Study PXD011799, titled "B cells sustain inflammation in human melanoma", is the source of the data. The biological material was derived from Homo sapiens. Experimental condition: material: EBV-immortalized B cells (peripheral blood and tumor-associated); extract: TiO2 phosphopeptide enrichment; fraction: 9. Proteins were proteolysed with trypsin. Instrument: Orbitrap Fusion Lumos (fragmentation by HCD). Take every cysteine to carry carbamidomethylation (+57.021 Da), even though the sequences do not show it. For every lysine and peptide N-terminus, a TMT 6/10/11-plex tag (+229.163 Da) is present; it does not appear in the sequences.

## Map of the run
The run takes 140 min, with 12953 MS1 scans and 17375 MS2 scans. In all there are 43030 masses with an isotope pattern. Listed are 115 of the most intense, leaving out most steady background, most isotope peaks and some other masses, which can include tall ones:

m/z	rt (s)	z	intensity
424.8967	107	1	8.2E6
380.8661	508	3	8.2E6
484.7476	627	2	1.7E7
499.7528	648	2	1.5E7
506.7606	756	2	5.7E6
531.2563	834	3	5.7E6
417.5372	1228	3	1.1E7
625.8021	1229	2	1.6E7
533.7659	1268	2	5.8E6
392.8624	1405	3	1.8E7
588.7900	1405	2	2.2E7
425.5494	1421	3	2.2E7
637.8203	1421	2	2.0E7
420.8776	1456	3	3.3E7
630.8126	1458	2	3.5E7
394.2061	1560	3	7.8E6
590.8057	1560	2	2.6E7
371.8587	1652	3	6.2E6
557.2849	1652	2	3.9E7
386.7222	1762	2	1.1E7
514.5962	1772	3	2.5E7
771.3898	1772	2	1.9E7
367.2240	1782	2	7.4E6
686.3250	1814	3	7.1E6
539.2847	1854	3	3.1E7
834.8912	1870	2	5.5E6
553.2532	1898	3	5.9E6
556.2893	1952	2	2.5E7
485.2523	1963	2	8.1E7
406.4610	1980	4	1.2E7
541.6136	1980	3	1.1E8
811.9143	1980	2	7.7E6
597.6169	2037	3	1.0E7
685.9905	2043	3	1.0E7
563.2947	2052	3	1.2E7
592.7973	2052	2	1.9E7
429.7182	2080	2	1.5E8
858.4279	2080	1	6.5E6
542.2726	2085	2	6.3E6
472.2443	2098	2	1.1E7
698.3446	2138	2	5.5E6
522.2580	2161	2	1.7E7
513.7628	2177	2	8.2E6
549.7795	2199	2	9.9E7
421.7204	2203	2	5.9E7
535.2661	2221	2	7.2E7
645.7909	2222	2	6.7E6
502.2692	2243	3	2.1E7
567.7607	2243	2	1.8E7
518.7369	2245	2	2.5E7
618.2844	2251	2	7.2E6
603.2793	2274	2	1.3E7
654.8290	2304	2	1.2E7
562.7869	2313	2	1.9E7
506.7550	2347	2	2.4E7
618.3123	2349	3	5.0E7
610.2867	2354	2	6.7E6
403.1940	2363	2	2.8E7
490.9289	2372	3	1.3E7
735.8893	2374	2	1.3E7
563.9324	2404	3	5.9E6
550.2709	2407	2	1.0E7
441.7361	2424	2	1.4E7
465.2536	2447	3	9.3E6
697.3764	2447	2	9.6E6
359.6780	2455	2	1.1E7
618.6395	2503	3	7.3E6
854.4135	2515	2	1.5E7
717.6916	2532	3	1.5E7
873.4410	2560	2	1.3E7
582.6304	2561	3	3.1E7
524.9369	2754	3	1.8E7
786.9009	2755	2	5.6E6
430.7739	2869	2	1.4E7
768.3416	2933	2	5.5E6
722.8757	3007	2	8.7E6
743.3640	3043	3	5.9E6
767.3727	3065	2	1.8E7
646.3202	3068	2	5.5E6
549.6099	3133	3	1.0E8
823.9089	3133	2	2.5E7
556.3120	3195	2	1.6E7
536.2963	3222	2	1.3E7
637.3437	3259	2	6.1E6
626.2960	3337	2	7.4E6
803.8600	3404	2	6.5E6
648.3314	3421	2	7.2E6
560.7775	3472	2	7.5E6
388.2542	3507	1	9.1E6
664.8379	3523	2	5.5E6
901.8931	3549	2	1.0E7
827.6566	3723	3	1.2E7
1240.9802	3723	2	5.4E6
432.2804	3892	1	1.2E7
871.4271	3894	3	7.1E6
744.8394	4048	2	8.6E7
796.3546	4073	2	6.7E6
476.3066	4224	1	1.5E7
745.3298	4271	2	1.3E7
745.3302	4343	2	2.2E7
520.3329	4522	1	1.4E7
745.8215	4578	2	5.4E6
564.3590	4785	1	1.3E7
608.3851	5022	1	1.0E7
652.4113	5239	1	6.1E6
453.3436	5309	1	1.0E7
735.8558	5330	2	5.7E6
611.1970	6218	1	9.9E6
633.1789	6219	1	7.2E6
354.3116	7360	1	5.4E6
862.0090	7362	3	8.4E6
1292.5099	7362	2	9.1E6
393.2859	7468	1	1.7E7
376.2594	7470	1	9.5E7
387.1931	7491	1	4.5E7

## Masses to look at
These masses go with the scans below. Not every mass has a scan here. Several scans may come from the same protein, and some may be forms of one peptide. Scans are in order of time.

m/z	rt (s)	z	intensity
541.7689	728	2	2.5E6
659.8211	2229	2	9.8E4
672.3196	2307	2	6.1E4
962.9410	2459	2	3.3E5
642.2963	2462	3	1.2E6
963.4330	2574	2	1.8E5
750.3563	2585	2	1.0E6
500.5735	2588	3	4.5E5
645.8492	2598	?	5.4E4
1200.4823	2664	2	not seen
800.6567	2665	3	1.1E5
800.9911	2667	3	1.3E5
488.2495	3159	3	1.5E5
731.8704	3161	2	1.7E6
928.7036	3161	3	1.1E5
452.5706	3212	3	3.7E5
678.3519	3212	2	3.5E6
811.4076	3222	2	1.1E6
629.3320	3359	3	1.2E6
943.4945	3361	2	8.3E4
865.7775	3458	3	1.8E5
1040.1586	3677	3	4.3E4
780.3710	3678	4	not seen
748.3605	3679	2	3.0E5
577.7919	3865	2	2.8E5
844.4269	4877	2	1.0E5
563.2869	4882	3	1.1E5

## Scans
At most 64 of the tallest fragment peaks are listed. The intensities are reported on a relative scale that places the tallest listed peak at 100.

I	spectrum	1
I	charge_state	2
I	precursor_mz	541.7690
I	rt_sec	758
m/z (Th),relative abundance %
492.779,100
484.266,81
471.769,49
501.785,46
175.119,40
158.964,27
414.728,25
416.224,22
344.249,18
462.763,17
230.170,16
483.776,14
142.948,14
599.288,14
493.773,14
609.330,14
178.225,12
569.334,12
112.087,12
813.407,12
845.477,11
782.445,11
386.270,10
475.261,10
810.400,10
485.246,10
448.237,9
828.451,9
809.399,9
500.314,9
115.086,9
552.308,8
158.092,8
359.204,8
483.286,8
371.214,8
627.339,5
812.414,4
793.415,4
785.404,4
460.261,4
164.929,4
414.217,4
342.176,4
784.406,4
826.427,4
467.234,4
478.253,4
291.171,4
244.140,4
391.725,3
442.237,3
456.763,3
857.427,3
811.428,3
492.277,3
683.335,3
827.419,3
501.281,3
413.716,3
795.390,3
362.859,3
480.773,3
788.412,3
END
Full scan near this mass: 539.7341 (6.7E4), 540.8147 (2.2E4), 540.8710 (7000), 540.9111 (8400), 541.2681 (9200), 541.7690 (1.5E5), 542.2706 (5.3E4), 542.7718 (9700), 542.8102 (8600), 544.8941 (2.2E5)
Plausible peptides:
  RNS[Phospho]GPSR 75%
Assigned peaks:
  175.119 y1
  359.204 y3
  416.224 y4
  386.270 b1
  500.314 b2
  158.092 y1-NH3
  244.140 y2-H2O
  342.176 y3-NH3
  485.246 y5-H3PO4
  599.288 y6-H3PO4
  483.286 b2-NH3
  569.334 b3-H3PO4
  492.779 parent-H3PO4^2
  112.087 imm R-NH3
  230.170 cleaved tag

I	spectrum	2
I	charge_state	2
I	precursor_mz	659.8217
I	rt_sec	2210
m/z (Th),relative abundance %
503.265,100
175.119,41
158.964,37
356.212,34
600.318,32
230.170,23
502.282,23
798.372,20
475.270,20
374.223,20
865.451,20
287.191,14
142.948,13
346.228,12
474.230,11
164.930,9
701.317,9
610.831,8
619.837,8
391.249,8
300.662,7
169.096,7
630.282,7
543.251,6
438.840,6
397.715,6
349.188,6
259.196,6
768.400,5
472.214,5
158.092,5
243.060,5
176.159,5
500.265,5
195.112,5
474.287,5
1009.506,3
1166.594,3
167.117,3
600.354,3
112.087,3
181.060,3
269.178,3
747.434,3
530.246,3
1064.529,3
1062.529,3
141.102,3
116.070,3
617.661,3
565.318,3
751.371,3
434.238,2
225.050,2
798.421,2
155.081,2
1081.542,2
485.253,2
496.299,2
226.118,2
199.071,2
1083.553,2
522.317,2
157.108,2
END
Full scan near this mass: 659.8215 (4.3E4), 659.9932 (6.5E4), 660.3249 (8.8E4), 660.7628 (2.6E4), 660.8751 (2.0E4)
Plausible peptides:
  GS[Phospho]PPPAPSGSR 99%
Assigned peaks:
  175.119 y1
  768.400 y8
  865.451 y9
  287.191 b1
  157.108 y1-H2O
  158.092 y1-NH3
  751.371 y8-NH3
  356.212 b2-H3PO4
  630.282 b4-H2O
  798.372 b6-H2O
  259.196 a1
  610.831 parent-H3PO4^2
  141.102 int(PA-CO)
  167.117 int(PP-CO)
  169.096 int(PA)
  195.112 int(PP)
  112.087 imm R-NH3
  230.170 cleaved tag

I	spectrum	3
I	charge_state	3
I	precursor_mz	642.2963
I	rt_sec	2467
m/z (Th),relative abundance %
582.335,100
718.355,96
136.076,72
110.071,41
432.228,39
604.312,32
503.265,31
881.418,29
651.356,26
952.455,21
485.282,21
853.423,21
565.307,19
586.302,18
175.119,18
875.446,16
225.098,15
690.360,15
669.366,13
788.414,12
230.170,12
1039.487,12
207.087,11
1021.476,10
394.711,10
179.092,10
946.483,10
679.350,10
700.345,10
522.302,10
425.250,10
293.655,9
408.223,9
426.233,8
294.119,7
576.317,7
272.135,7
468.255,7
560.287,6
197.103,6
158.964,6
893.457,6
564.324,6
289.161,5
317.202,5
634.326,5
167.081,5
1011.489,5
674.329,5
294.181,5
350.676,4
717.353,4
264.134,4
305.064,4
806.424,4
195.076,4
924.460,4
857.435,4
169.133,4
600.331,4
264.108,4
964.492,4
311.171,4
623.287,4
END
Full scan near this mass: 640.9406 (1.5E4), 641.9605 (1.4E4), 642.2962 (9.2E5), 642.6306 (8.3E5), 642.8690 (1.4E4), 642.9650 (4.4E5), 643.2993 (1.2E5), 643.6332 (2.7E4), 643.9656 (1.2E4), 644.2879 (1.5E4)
Plausible peptides:
  SDATNYASHS[Phospho]PPVNR 98%
Assigned peaks:
  175.119 y1
  289.161 y2
  485.282 y4
  582.335 y5
  317.202 b1
  432.228 b2
  503.265 b3
  604.312 b4
  718.355 b5
  881.418 b6
  952.455 b7
  1039.487 b8
  272.135 y2-NH3
  468.255 y4-NH3
  565.307 y5-NH3
  651.356 y6-H3PO4
  788.414 y7-H3PO4
  394.711 y7-H3PO4^2
  875.446 y8-H3PO4
  946.483 y9-H3PO4
  586.302 b4-H2O
  700.345 b5-H2O
  1021.476 b8-H2O
  623.287 b10-H3PO4^2
  576.317 a4
  690.360 a5
  853.423 a6
  924.460 a7
  1011.489 a8
  197.103 int(SH-CO)
  207.087 int(SH-H2O)
  225.098 int(SH)
  294.181 int(PPV)
  305.064 int(HS[Phospho])
  311.171 int(PVN)
  408.223 int(PPVN)
  110.071 imm H
  136.076 imm Y
  230.170 cleaved tag

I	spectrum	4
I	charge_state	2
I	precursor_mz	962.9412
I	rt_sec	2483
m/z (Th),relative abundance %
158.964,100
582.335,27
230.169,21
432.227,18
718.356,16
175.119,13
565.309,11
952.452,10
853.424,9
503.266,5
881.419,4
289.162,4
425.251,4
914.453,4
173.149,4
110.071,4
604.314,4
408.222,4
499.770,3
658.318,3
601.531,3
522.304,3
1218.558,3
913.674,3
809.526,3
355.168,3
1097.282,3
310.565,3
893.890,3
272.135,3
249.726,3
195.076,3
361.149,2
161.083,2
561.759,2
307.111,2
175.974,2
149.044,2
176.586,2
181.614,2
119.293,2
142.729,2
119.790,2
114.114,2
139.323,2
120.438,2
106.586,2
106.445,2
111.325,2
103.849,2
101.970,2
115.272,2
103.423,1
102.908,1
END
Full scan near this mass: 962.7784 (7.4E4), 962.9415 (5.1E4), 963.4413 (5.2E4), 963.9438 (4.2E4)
The same neutral mass as scan 3, at another charge and at about the same time. Recurring here: that scan's b3, b4, b5, b6, b7, y1, y2 and y5.
Plausible peptides:
  SDATNYASHS[Phospho]PPVNR 75%
  SDATNYAS[Phospho]HSPPVNR 25%
The fragments leave the site open.
Assigned peaks, assuming the first:
  175.119 y1
  289.162 y2
  582.335 y5
  432.227 b2
  503.266 b3
  604.314 b4
  718.356 b5
  881.419 b6
  952.452 b7
  272.135 y2-NH3
  565.309 y5-NH3
  853.424 a6
  408.222 int(PPVN)
  110.071 imm H
  230.169 cleaved tag

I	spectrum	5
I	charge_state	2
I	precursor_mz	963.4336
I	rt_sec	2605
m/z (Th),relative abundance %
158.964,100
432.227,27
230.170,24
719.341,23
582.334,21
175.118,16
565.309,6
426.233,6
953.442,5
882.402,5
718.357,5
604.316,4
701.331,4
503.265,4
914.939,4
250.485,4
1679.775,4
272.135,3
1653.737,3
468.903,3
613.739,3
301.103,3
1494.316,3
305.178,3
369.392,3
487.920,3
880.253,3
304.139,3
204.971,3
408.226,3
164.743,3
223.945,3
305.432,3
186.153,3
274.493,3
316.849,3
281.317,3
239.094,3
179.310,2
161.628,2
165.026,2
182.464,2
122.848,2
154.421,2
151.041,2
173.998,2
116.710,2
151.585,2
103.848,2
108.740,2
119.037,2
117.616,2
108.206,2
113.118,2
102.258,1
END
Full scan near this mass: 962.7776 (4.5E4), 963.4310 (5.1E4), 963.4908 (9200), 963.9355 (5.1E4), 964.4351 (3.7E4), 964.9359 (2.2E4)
Plausible peptides:
  SDATN[Deamidated]Y[Phospho]ASHSPPVNR 30%
  SDATNYASHS[Phospho]PPVNR isolated at M+1 25%
  SDATNY[Phospho]ASHSPPVNR isolated at M+1 20%
  SDATNYAS[Phospho]HSPPVNR isolated at M+1 10%
Assigned peaks, assuming the first:
  175.118 y1
  582.334 y5
  432.227 b2
  503.265 b3
  604.316 b4
  719.341 b5
  272.135 y2-NH3
  565.309 y5-NH3
  701.331 b5-H2O
  408.226 int(PPVN)
  230.170 cleaved tag

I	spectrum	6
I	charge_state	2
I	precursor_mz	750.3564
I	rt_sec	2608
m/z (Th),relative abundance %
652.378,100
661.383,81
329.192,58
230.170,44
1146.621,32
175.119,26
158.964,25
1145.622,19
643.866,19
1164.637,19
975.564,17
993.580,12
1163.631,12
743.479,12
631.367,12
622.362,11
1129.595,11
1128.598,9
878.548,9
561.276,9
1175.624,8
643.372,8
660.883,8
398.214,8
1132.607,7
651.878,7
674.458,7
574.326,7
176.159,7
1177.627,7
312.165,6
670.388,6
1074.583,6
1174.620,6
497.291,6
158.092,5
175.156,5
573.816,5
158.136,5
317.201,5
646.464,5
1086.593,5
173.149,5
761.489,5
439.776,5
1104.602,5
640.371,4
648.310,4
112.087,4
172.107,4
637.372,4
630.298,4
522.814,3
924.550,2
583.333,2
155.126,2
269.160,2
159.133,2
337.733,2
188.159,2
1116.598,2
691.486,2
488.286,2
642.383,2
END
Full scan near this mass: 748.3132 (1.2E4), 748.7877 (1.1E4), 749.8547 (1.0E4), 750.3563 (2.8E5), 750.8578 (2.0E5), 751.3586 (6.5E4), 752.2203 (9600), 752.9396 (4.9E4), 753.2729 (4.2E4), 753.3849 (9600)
Plausible peptides:
  SKS[Phospho]YS[Phospho]PGR 80%
  SKSY[Phospho]S[Phospho]PGR 15%
The fragments leave the site open.
Assigned peaks, assuming the first:
  175.119 y1
  329.192 y3
  317.201 b1
  674.458 b2
  158.092 y1-NH3
  312.165 y3-NH3
  398.214 y4-H3PO4
  561.276 y5-H3PO4
  743.479 b3-H3PO4
  646.464 a2
  112.087 imm R-NH3
  230.170 cleaved tag

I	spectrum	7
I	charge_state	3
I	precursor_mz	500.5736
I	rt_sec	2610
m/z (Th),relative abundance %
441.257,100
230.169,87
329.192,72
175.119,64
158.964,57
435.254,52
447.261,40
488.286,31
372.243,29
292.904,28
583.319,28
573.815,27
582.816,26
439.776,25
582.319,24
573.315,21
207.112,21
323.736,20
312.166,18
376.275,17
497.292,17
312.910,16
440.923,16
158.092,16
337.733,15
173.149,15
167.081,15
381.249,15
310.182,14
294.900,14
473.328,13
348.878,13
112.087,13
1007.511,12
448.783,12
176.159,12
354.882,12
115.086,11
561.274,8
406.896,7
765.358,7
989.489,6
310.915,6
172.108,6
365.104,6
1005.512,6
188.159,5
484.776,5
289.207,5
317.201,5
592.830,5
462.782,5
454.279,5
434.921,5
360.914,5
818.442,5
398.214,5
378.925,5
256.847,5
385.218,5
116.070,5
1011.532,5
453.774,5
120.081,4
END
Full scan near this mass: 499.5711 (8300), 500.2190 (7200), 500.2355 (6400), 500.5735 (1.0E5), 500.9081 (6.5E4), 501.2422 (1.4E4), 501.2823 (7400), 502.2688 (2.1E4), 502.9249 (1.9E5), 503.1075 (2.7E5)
Plausible peptides:
  SKS[Phospho]YS[Phospho]PGR 98%
Assigned peaks:
  175.119 y1
  329.192 y3
  317.201 b1
  337.733 b2^2
  158.092 y1-NH3
  312.166 y3-NH3
  398.214 y4-H3PO4
  561.274 y5-H3PO4
  372.243 b3-H3PO4^2
  453.774 b4-H3PO4^2
  289.207 a1
  112.087 imm R-NH3
  230.169 cleaved tag
  454.279 b4-H3PO4^2 iso1

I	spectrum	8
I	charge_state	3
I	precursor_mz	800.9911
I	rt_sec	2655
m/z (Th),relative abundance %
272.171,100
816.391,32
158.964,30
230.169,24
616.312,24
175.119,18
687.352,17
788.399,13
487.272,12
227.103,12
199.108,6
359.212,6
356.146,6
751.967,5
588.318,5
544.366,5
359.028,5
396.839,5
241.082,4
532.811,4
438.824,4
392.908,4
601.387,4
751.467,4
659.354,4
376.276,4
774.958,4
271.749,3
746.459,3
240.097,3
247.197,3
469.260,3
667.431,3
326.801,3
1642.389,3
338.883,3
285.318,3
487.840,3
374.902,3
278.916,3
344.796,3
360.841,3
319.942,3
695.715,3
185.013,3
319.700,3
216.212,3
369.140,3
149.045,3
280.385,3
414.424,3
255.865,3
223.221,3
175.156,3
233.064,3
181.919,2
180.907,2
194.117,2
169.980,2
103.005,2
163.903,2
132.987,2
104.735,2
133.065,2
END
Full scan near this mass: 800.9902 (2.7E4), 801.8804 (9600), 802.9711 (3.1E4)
Plausible peptides:
  EQEAEPEEQEEDS[Phospho]SSDPR isolated at M+1 35%
  EQEAEPEEQEEDSSS[Phospho]DPR isolated at M+1 20%
  EQEAEPEEQEEDSS[Phospho]SDPR isolated at M+1 20%
The fragments leave the site open.
Assigned peaks, assuming the first:
  175.119 y1
  272.171 y2
  359.212 b1
  487.272 b2
  616.312 b3
  687.352 b4
  816.391 b5
  469.260 b2-H2O
  588.318 a3
  659.354 a4
  788.399 a5
  199.108 int(EP-CO)
  227.103 int(EP)
  356.146 int(EPE)
  230.169 cleaved tag

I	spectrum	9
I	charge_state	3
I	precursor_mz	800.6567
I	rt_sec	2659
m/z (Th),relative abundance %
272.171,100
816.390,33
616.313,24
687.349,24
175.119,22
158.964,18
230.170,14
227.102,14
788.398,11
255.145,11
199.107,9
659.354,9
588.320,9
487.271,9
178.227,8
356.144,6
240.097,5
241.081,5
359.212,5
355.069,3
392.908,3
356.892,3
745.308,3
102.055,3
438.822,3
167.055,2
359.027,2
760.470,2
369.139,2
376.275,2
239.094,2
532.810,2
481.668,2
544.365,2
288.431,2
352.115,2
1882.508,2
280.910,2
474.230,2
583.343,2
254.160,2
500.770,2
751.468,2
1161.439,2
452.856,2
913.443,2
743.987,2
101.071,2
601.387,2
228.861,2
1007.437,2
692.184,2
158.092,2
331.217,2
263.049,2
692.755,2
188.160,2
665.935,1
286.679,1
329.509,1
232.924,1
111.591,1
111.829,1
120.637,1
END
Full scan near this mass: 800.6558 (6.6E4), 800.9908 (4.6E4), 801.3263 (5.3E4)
Plausible peptides:
  EQEAEPEEQEEDS[Phospho]SSDPR 55%
  EQEAEPEEQEEDSS[Phospho]SDPR 40%
The fragments leave the site open.
Assigned peaks, assuming the first:
  175.119 y1
  272.171 y2
  474.230 y4
  359.212 b1
  487.271 b2
  616.313 b3
  687.349 b4
  816.390 b5
  913.443 b6
  158.092 y1-NH3
  254.160 y2-H2O
  255.145 y2-NH3
  745.308 y7-H3PO4
  331.217 a1
  588.320 a3
  659.354 a4
  788.398 a5
  199.107 int(EP-CO)
  227.102 int(EP)
  356.144 int(EPE)
  101.071 imm Q
  102.055 imm E
  230.170 cleaved tag

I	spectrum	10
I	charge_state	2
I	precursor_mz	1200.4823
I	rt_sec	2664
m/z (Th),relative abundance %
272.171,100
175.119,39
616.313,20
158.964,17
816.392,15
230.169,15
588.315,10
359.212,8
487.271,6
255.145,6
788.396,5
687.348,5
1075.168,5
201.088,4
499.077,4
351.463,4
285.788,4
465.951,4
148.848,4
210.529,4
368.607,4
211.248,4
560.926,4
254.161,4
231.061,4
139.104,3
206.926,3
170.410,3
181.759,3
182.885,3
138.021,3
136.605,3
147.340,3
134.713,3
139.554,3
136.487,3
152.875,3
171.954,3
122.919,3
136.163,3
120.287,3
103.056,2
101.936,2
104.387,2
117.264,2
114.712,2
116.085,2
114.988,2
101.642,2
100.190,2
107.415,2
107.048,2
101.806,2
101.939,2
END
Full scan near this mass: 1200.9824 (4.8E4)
Plausible peptides:
  EQEAEPEEQEEDS[Phospho]SSDPR 35%
  EQEAEPEEQEEDSS[Phospho]SDPR 35%
  EQEAEPEEQEEDSSS[Phospho]DPR 20%
The fragments leave the site open.
Assigned peaks, assuming the first:
  175.119 y1
  272.171 y2
  359.212 b1
  487.271 b2
  616.313 b3
  687.348 b4
  816.392 b5
  254.161 y2-H2O
  255.145 y2-NH3
  588.315 a3
  788.396 a5
  201.088 int(EA)
  230.169 cleaved tag

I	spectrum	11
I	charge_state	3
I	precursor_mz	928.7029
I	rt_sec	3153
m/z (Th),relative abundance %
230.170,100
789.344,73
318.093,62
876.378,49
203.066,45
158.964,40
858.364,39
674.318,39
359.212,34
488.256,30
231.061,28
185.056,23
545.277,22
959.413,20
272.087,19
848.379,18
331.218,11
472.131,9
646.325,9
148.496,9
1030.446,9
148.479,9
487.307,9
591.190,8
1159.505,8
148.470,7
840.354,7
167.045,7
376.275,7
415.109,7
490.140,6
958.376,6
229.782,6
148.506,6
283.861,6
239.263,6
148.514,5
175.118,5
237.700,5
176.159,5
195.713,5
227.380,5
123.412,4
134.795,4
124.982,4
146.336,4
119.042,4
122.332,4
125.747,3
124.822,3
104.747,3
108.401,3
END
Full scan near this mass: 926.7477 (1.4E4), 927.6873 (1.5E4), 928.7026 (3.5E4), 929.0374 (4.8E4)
Plausible peptides:
  EEGEDSM[Oxidation]AQEEKEETGDDS[Phospho]D 98%
Assigned peaks:
  359.212 b1
  488.256 b2
  545.277 b3
  674.318 b4
  789.344 b5
  876.378 b6
  203.066 y2-H3PO4
  318.093 y3-H3PO4
  490.140 y5-H3PO4
  591.190 y6-H3PO4
  858.364 b6-H2O
  959.413 b7-CH4SO
  1030.446 b8-CH4SO
  331.218 a1
  646.325 a4
  848.379 a6
  231.061 int(DD)
  487.307 int(EK)
  230.170 cleaved tag

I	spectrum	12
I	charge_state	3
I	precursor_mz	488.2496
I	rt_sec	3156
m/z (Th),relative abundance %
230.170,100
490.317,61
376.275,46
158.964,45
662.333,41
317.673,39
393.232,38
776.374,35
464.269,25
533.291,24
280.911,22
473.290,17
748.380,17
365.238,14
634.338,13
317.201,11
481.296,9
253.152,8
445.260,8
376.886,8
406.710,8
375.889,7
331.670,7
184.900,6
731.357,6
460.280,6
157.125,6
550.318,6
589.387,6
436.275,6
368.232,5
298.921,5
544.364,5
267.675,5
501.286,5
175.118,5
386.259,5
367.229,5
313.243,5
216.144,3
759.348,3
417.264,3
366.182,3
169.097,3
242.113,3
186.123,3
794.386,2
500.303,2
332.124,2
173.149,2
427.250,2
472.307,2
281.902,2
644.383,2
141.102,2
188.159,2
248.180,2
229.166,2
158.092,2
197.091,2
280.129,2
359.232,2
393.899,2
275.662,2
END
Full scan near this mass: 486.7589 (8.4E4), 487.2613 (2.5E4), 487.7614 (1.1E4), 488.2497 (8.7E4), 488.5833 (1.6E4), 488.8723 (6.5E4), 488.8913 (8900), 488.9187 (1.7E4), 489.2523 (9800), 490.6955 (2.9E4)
Plausible peptides:
  YAS[Phospho]ENVNK 99%
Assigned peaks:
  376.275 y1
  490.317 y2
  589.387 y3
  393.232 b1
  464.269 b2
  472.307 y2-H2O
  473.290 y2-NH3
  533.291 b3-H3PO4
  662.333 b4-H3PO4
  776.374 b5-H3PO4
  365.238 a1
  436.275 a2
  230.170 cleaved tag

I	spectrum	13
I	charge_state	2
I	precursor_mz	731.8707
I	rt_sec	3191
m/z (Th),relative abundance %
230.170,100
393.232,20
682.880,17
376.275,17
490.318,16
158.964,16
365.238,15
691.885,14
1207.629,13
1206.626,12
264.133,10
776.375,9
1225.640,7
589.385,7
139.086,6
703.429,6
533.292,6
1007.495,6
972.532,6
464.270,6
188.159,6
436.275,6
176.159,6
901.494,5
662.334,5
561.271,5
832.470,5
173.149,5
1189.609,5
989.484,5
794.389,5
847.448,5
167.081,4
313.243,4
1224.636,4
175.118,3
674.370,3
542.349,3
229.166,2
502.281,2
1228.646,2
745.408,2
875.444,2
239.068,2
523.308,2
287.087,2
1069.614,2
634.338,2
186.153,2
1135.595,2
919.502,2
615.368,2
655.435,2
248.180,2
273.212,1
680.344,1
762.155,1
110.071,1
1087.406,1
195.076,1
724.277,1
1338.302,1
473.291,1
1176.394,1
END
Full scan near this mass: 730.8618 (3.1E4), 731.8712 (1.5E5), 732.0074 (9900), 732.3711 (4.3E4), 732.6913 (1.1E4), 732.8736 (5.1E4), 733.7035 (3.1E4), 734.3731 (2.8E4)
Same neutral mass as scan 12, at another charge. Shared peaks include scan 12's b1, b2, y1, y2 and y3.
Plausible peptides:
  YAS[Phospho]ENVNK 99%
Assigned peaks:
  376.275 y1
  490.318 y2
  589.385 y3
  703.429 y4
  832.470 y5
  393.232 b1
  464.270 b2
  473.291 y2-NH3
  901.494 y6-H3PO4
  972.532 y7-H3PO4
  533.292 b3-H3PO4
  662.334 b4-H3PO4
  776.375 b5-H3PO4
  875.444 b6-H3PO4
  989.484 b7-H3PO4
  365.238 a1
  436.275 a2
  682.880 parent-H3PO4^2
  230.170 cleaved tag

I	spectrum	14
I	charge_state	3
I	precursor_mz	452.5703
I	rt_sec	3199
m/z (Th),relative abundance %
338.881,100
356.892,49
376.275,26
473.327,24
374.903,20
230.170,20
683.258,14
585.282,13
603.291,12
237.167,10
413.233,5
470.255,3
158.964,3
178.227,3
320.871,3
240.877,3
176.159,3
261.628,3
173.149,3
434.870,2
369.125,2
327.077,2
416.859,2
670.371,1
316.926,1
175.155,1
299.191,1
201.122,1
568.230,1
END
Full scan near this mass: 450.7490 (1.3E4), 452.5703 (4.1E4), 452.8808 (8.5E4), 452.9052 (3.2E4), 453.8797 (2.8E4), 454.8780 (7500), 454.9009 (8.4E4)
Plausible peptides:
  S[Phospho]NGDLSPK 98%
Assigned peaks:
  376.275 y1
  473.327 y2
  237.167 y2^2
  568.230 b3
  683.258 b4
  413.233 b2-H3PO4
  470.255 b3-H3PO4
  585.282 b4-H3PO4
  230.170 cleaved tag

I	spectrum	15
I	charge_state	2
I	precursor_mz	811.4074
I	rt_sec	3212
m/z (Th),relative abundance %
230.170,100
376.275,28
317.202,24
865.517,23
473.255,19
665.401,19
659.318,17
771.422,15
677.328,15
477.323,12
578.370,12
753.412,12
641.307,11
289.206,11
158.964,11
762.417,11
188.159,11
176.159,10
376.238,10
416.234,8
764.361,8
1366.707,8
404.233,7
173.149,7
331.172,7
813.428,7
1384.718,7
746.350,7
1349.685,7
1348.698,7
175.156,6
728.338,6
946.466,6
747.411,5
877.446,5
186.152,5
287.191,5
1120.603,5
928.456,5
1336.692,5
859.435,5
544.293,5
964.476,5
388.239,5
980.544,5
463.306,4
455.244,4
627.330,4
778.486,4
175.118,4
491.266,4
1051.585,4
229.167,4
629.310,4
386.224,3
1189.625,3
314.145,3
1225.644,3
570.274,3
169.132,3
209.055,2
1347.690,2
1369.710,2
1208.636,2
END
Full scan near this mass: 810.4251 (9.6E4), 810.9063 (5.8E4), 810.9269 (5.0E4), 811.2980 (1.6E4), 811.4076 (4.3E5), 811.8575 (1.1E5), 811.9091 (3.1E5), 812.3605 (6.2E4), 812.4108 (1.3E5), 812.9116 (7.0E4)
Plausible peptides:
  SSS[Phospho]ADSLSTTK 98%
Assigned peaks:
  376.275 y1
  477.323 y2
  578.370 y3
  665.401 y4
  778.486 y5
  865.517 y6
  980.544 y7
  1051.585 y8
  317.202 b1
  404.233 b2
  1120.603 y9-H3PO4
  386.224 b2-H2O
  473.255 b3-H3PO4
  544.293 b4-H3PO4
  659.318 b5-H3PO4
  746.350 b6-H3PO4
  859.435 b7-H3PO4
  946.466 b8-H3PO4
  289.206 a1
  376.238 a2
  762.417 parent-H3PO4^2
  230.170 cleaved tag

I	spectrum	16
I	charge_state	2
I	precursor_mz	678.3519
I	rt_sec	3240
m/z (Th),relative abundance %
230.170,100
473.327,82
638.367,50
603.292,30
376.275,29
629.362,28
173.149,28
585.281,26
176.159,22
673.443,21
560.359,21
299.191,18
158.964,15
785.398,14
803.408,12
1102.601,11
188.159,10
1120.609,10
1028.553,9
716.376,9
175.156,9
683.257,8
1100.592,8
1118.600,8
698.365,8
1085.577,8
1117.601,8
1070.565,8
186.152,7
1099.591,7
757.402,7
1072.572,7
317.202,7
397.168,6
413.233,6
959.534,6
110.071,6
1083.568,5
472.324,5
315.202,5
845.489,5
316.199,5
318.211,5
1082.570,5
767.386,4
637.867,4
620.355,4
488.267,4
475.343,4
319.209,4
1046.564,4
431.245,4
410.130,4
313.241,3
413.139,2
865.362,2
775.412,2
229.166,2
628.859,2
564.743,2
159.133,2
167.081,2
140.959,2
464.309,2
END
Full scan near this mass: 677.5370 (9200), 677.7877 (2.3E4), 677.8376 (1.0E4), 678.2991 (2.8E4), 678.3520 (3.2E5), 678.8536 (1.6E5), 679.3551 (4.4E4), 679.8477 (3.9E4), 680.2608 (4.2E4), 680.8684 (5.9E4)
The same neutral mass as scan 14, in a different charge state. The peaks in common include scan 14's b4, y1 and y2.
Plausible peptides:
  S[Phospho]NGDLSPK 99%
Assigned peaks:
  376.275 y1
  473.327 y2
  560.359 y3
  673.443 y4
  845.489 y6
  959.534 y7
  397.168 b1
  683.257 b4
  413.233 b2-H3PO4
  585.281 b4-H3PO4
  698.365 b5-H3PO4
  785.398 b6-H3PO4
  865.362 b6-H2O
  629.362 parent-H3PO4^2
  230.170 cleaved tag

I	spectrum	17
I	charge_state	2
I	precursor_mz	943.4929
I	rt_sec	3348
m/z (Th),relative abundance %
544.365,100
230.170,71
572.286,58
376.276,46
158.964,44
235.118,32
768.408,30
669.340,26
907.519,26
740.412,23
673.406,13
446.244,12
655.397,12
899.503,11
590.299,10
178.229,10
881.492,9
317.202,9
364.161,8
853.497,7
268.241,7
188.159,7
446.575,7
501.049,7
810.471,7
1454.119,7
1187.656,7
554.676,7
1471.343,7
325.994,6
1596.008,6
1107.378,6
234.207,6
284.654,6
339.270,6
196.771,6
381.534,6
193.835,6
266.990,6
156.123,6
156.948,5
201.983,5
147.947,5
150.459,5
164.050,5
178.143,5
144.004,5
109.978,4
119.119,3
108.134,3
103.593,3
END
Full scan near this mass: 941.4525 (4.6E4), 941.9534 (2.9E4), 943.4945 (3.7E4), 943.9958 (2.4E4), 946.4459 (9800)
Plausible peptides:
  SEGS[Phospho]PVLPHEPAK 99%
Assigned peaks:
  376.276 y1
  544.365 y3
  673.406 y4
  810.471 y5
  907.519 y6
  317.202 b1
  446.244 b2
  655.397 y4-H2O
  572.286 b4-H3PO4
  669.340 b5-H3PO4
  768.408 b6-H3PO4
  881.492 b7-H3PO4
  235.118 int(PH)
  364.161 int(PHE)
  230.170 cleaved tag

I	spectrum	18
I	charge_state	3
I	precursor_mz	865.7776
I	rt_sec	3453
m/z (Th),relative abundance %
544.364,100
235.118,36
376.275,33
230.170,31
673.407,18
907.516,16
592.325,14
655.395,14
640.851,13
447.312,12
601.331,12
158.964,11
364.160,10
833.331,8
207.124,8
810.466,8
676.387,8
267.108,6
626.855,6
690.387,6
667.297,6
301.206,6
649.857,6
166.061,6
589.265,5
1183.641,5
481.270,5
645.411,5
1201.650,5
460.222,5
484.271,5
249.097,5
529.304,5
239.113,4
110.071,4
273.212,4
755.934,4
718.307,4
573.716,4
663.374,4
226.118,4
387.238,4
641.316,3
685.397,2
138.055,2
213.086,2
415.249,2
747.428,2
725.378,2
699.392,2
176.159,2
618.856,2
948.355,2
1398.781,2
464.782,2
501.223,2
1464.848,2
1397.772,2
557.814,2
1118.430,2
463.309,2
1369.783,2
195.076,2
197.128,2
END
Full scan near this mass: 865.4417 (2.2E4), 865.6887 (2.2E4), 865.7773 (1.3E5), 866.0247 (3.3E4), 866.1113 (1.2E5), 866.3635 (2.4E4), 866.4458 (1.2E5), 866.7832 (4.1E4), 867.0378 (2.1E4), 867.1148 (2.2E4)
Relative to scan 17, this peptide measures about 709.34 Da heavier. Recurring here: scan 17's y1, y3, y4, y5 and y6.
Plausible peptides:
  ANS[Phospho]KSEGS[Phospho]PVLPHEPAK 80%
  ANSKS[Phospho]EGS[Phospho]PVLPHEPAK 15%
The fragments leave the site open.
Assigned peaks, assuming the first:
  376.275 y1
  447.312 y2
  544.364 y3
  673.407 y4
  810.466 y5
  907.516 y6
  301.206 b1
  415.249 b2
  655.395 y4-H2O
  484.271 b3-H3PO4
  464.782 b5-H3PO4^2
  529.304 b6-H3PO4^2
  557.814 b7-H3PO4^2
  641.316 b8-H3PO4^2
  273.212 a1
  197.128 int(PV)
  207.124 int(PH-CO)
  235.118 int(PH)
  239.113 int(HE-CO)
  249.097 int(HE-H2O)
  267.108 int(HE)
  364.160 int(PHE)
  110.071 imm H
  230.170 cleaved tag

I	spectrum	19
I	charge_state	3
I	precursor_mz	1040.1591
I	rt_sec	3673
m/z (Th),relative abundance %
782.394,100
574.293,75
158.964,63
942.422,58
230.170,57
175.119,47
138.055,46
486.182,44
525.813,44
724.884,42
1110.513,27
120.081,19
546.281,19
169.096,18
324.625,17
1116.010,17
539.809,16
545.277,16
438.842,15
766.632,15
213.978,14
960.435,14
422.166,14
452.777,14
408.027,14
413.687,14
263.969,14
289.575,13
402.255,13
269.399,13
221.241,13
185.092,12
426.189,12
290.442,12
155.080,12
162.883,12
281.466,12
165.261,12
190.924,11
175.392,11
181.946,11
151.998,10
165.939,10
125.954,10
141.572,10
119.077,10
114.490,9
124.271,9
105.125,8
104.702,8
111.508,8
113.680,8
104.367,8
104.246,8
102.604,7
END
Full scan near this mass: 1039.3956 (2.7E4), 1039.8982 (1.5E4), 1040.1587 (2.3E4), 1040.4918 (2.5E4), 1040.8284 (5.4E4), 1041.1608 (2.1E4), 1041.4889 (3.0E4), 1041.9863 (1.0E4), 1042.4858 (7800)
Plausible peptides:
  SKETSSPGTDDVFTPAPSDS[Phospho]PSSQR 75%
  SKETSSPGTDDVFTPAPS[Phospho]DSPSSQR 10%
The fragments leave the site open.
Assigned peaks, assuming the first:
  175.119 y1
  574.293 y5
  402.255 b3^2
  452.777 b4^2
  539.809 b6^2
  724.884 b10^2
  782.394 b11^2
  942.422 y9-H3PO4
  1110.513 y11-H3PO4
  486.182 int(PGTDD)
  120.081 imm F
  230.170 cleaved tag

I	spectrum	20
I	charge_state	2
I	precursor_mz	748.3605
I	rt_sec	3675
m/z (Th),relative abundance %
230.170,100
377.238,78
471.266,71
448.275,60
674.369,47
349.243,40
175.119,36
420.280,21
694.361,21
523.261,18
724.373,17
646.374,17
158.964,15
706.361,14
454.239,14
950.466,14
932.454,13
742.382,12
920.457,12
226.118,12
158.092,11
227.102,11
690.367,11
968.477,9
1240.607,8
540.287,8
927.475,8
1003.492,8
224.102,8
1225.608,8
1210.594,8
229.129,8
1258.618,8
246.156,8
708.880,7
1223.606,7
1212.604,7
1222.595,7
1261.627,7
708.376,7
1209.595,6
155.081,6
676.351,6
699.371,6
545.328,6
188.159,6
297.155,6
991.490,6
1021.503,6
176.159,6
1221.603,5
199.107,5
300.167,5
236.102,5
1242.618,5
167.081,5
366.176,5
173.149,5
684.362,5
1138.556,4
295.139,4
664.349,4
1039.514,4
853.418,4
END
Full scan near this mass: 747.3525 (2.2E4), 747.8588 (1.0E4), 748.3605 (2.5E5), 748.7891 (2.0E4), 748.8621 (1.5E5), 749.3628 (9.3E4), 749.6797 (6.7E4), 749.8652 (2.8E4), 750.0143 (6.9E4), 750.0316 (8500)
Plausible peptides:
  FAPEPSS[Phospho]PGAAR 95%
  FAPEPS[Phospho]SPGAAR 5%
The fragments leave the site open.
Assigned peaks, assuming the first:
  175.119 y1
  246.156 y2
  471.266 y5
  377.238 b1
  448.275 b2
  545.328 b3
  674.369 b4
  158.092 y1-NH3
  229.129 y2-NH3
  300.167 y3-NH3
  454.239 y5-NH3
  540.287 y6-H3PO4
  724.373 y8-H3PO4
  853.418 y9-H3PO4
  950.466 y10-H3PO4
  1021.503 y11-H3PO4
  927.475 b7-H3PO4
  349.243 a1
  420.280 a2
  646.374 a4
  699.371 parent-H3PO4^2
  155.081 int(PG)
  199.107 int(PE-CO)
  226.118 int(PGA)
  227.102 int(PE)
  297.155 int(PGAA)
  230.170 cleaved tag

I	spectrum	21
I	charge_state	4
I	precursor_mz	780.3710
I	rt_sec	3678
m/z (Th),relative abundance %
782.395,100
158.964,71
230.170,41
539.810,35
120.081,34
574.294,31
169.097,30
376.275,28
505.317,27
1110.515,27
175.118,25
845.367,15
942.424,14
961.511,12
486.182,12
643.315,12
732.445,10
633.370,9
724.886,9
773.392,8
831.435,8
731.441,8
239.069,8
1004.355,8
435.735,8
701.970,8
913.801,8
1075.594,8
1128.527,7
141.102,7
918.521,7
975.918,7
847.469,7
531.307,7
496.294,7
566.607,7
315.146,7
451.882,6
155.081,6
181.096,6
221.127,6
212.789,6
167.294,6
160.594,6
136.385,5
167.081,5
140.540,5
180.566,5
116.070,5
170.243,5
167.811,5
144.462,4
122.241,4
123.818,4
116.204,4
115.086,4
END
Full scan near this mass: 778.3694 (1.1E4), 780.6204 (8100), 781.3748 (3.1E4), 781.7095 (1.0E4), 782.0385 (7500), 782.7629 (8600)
Plausible peptides:
  SKETSSPGTDDVFTPAPSDS[Phospho]PSSQR 85%
Assigned peaks:
  175.118 y1
  574.294 y5
  496.294 b5^2
  539.810 b6^2
  724.886 b10^2
  782.395 b11^2
  643.315 y6-H3PO4
  845.367 y8-H3PO4
  942.424 y9-H3PO4
  1110.515 y11-H3PO4
  773.392 b11-H2O^2
  141.102 int(PA-CO)
  155.081 int(PG)
  169.097 int(PA)
  486.182 int(PGTDD)
  120.081 imm F
  230.170 cleaved tag

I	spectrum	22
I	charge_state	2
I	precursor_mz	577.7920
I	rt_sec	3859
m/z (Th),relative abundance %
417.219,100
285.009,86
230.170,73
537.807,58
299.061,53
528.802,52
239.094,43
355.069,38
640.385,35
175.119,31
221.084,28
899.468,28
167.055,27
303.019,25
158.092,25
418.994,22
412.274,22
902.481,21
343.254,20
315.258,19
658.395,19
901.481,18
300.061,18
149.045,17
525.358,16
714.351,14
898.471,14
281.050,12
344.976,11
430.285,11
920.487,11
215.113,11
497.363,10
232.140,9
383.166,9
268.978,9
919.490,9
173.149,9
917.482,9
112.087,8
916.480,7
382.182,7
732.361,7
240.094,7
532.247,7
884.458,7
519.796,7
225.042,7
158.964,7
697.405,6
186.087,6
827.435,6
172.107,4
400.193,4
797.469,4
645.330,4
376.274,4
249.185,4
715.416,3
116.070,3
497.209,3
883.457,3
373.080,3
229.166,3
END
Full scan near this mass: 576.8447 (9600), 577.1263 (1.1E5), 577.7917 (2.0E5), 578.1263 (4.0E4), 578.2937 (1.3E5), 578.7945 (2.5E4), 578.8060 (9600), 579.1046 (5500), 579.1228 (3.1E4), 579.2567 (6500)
Plausible peptides:
  LS[Phospho]LDGQGR 99%
Assigned peaks:
  175.119 y1
  232.140 y2
  417.219 y4
  532.247 y5
  645.330 y6
  343.254 b1
  158.092 y1-NH3
  215.113 y2-NH3
  400.193 y4-NH3
  714.351 y7-H3PO4
  412.274 b2-H3PO4
  525.358 b3-H3PO4
  640.385 b4-H3PO4
  697.405 b5-H3PO4
  315.258 a1
  528.802 parent-H3PO4^2
  112.087 imm R-NH3
  230.170 cleaved tag

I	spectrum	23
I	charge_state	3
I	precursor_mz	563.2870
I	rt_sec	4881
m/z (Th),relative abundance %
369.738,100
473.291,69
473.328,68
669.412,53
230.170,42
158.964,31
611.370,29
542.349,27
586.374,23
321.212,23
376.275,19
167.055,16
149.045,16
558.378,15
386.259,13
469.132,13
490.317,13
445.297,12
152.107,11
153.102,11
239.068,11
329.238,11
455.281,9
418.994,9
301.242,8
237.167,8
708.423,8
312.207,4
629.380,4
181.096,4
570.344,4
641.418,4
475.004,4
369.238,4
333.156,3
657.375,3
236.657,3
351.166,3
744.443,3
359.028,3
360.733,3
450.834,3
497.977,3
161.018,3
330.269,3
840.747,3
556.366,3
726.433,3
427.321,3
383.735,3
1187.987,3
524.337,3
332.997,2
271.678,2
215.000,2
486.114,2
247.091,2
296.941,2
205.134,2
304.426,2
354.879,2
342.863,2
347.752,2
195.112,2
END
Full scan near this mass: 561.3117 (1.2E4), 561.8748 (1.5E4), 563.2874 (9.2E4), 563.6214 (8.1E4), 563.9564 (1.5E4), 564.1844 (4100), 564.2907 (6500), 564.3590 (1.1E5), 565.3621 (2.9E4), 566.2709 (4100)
Plausible peptides:
  VGSLT[Phospho]PPSS[Phospho]PK 99%
Assigned peaks:
  376.275 y1
  473.328 y2
  237.167 y2^2
  329.238 b1
  386.259 b2
  473.291 b3
  586.374 b4
  542.349 y3-H3PO4
  271.678 y3-H3PO4^2
  629.380 y4-H3PO4
  726.433 y5-H3PO4
  455.281 b3-H2O
  669.412 b5-H3PO4
  301.242 a1
  445.297 a3
  558.378 a4
  195.112 int(PP)
  230.170 cleaved tag

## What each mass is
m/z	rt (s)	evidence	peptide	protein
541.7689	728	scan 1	RNS[Phospho]GPSR (uncertain)	CHERP, if the peptide is right
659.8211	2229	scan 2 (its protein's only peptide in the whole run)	GS[Phospho]PPPAPSGSR	NOTO (rests on one peptide)
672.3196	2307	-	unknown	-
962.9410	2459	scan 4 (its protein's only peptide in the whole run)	SDATNYASHS[Phospho]PPVNR (site uncertain)	STAMBPL1 (rests on one peptide)
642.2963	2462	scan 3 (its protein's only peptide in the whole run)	SDATNYASHS[Phospho]PPVNR	STAMBPL1 (rests on one peptide)
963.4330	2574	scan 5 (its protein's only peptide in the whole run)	SDATN[Deamidated]Y[Phospho]ASHSPPVNR (only a guess)	STAMBPL1, if the peptide is right (rests on one peptide)
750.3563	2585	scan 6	SKS[Phospho]YS[Phospho]PGR (site uncertain)	CHERP
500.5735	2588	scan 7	SKS[Phospho]YS[Phospho]PGR	CHERP
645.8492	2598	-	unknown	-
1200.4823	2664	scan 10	EQEAEPEEQEEDS[Phospho]SSDPR (site uncertain)	MFAP1
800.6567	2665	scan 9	EQEAEPEEQEEDS[Phospho]SSDPR (site uncertain)	MFAP1
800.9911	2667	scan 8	EQEAEPEEQEEDS[Phospho]SSDPR isolated at M+1 (only a guess)	MFAP1, if the peptide is right
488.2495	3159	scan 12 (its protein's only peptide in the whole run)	YAS[Phospho]ENVNK	RAB1A (or a close relative) (rests on one peptide)
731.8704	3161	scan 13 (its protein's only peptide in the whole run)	YAS[Phospho]ENVNK	RAB1A (or a close relative) (rests on one peptide)
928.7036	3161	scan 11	EEGEDSM[Oxidation]AQEEKEETGDDS[Phospho]D	WDR55
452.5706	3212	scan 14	S[Phospho]NGDLSPK	MARCKSL1
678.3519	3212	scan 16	S[Phospho]NGDLSPK	MARCKSL1
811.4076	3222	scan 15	SSS[Phospho]ADSLSTTK	EXO1
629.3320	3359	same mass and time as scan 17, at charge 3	SEGS[Phospho]PVLPHEPAK	TNIK
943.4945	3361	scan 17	SEGS[Phospho]PVLPHEPAK	TNIK
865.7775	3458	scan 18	ANS[Phospho]KSEGS[Phospho]PVLPHEPAK (site uncertain)	TNIK
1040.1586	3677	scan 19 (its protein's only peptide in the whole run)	SKETSSPGTDDVFTPAPSDS[Phospho]PSSQR (site uncertain)	SLC9A1 (rests on one peptide)
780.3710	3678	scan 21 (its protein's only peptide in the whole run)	SKETSSPGTDDVFTPAPSDS[Phospho]PSSQR	SLC9A1 (rests on one peptide)
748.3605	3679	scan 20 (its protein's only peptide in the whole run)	FAPEPSS[Phospho]PGAAR (site uncertain)	GTPBP1 (rests on one peptide)
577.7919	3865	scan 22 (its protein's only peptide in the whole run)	LS[Phospho]LDGQGR	TTC4 (rests on one peptide)
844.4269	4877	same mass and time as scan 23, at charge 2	VGSLT[Phospho]PPSS[Phospho]PK	AAK1
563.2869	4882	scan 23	VGSLT[Phospho]PPSS[Phospho]PK	AAK1

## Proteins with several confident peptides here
- Scans 17 and 18: 2 peptides of TRAF2 and NCK-interacting protein kinase (TNIK, Q9UKE5). These scans cover residues 762-778 of its 1360 residues.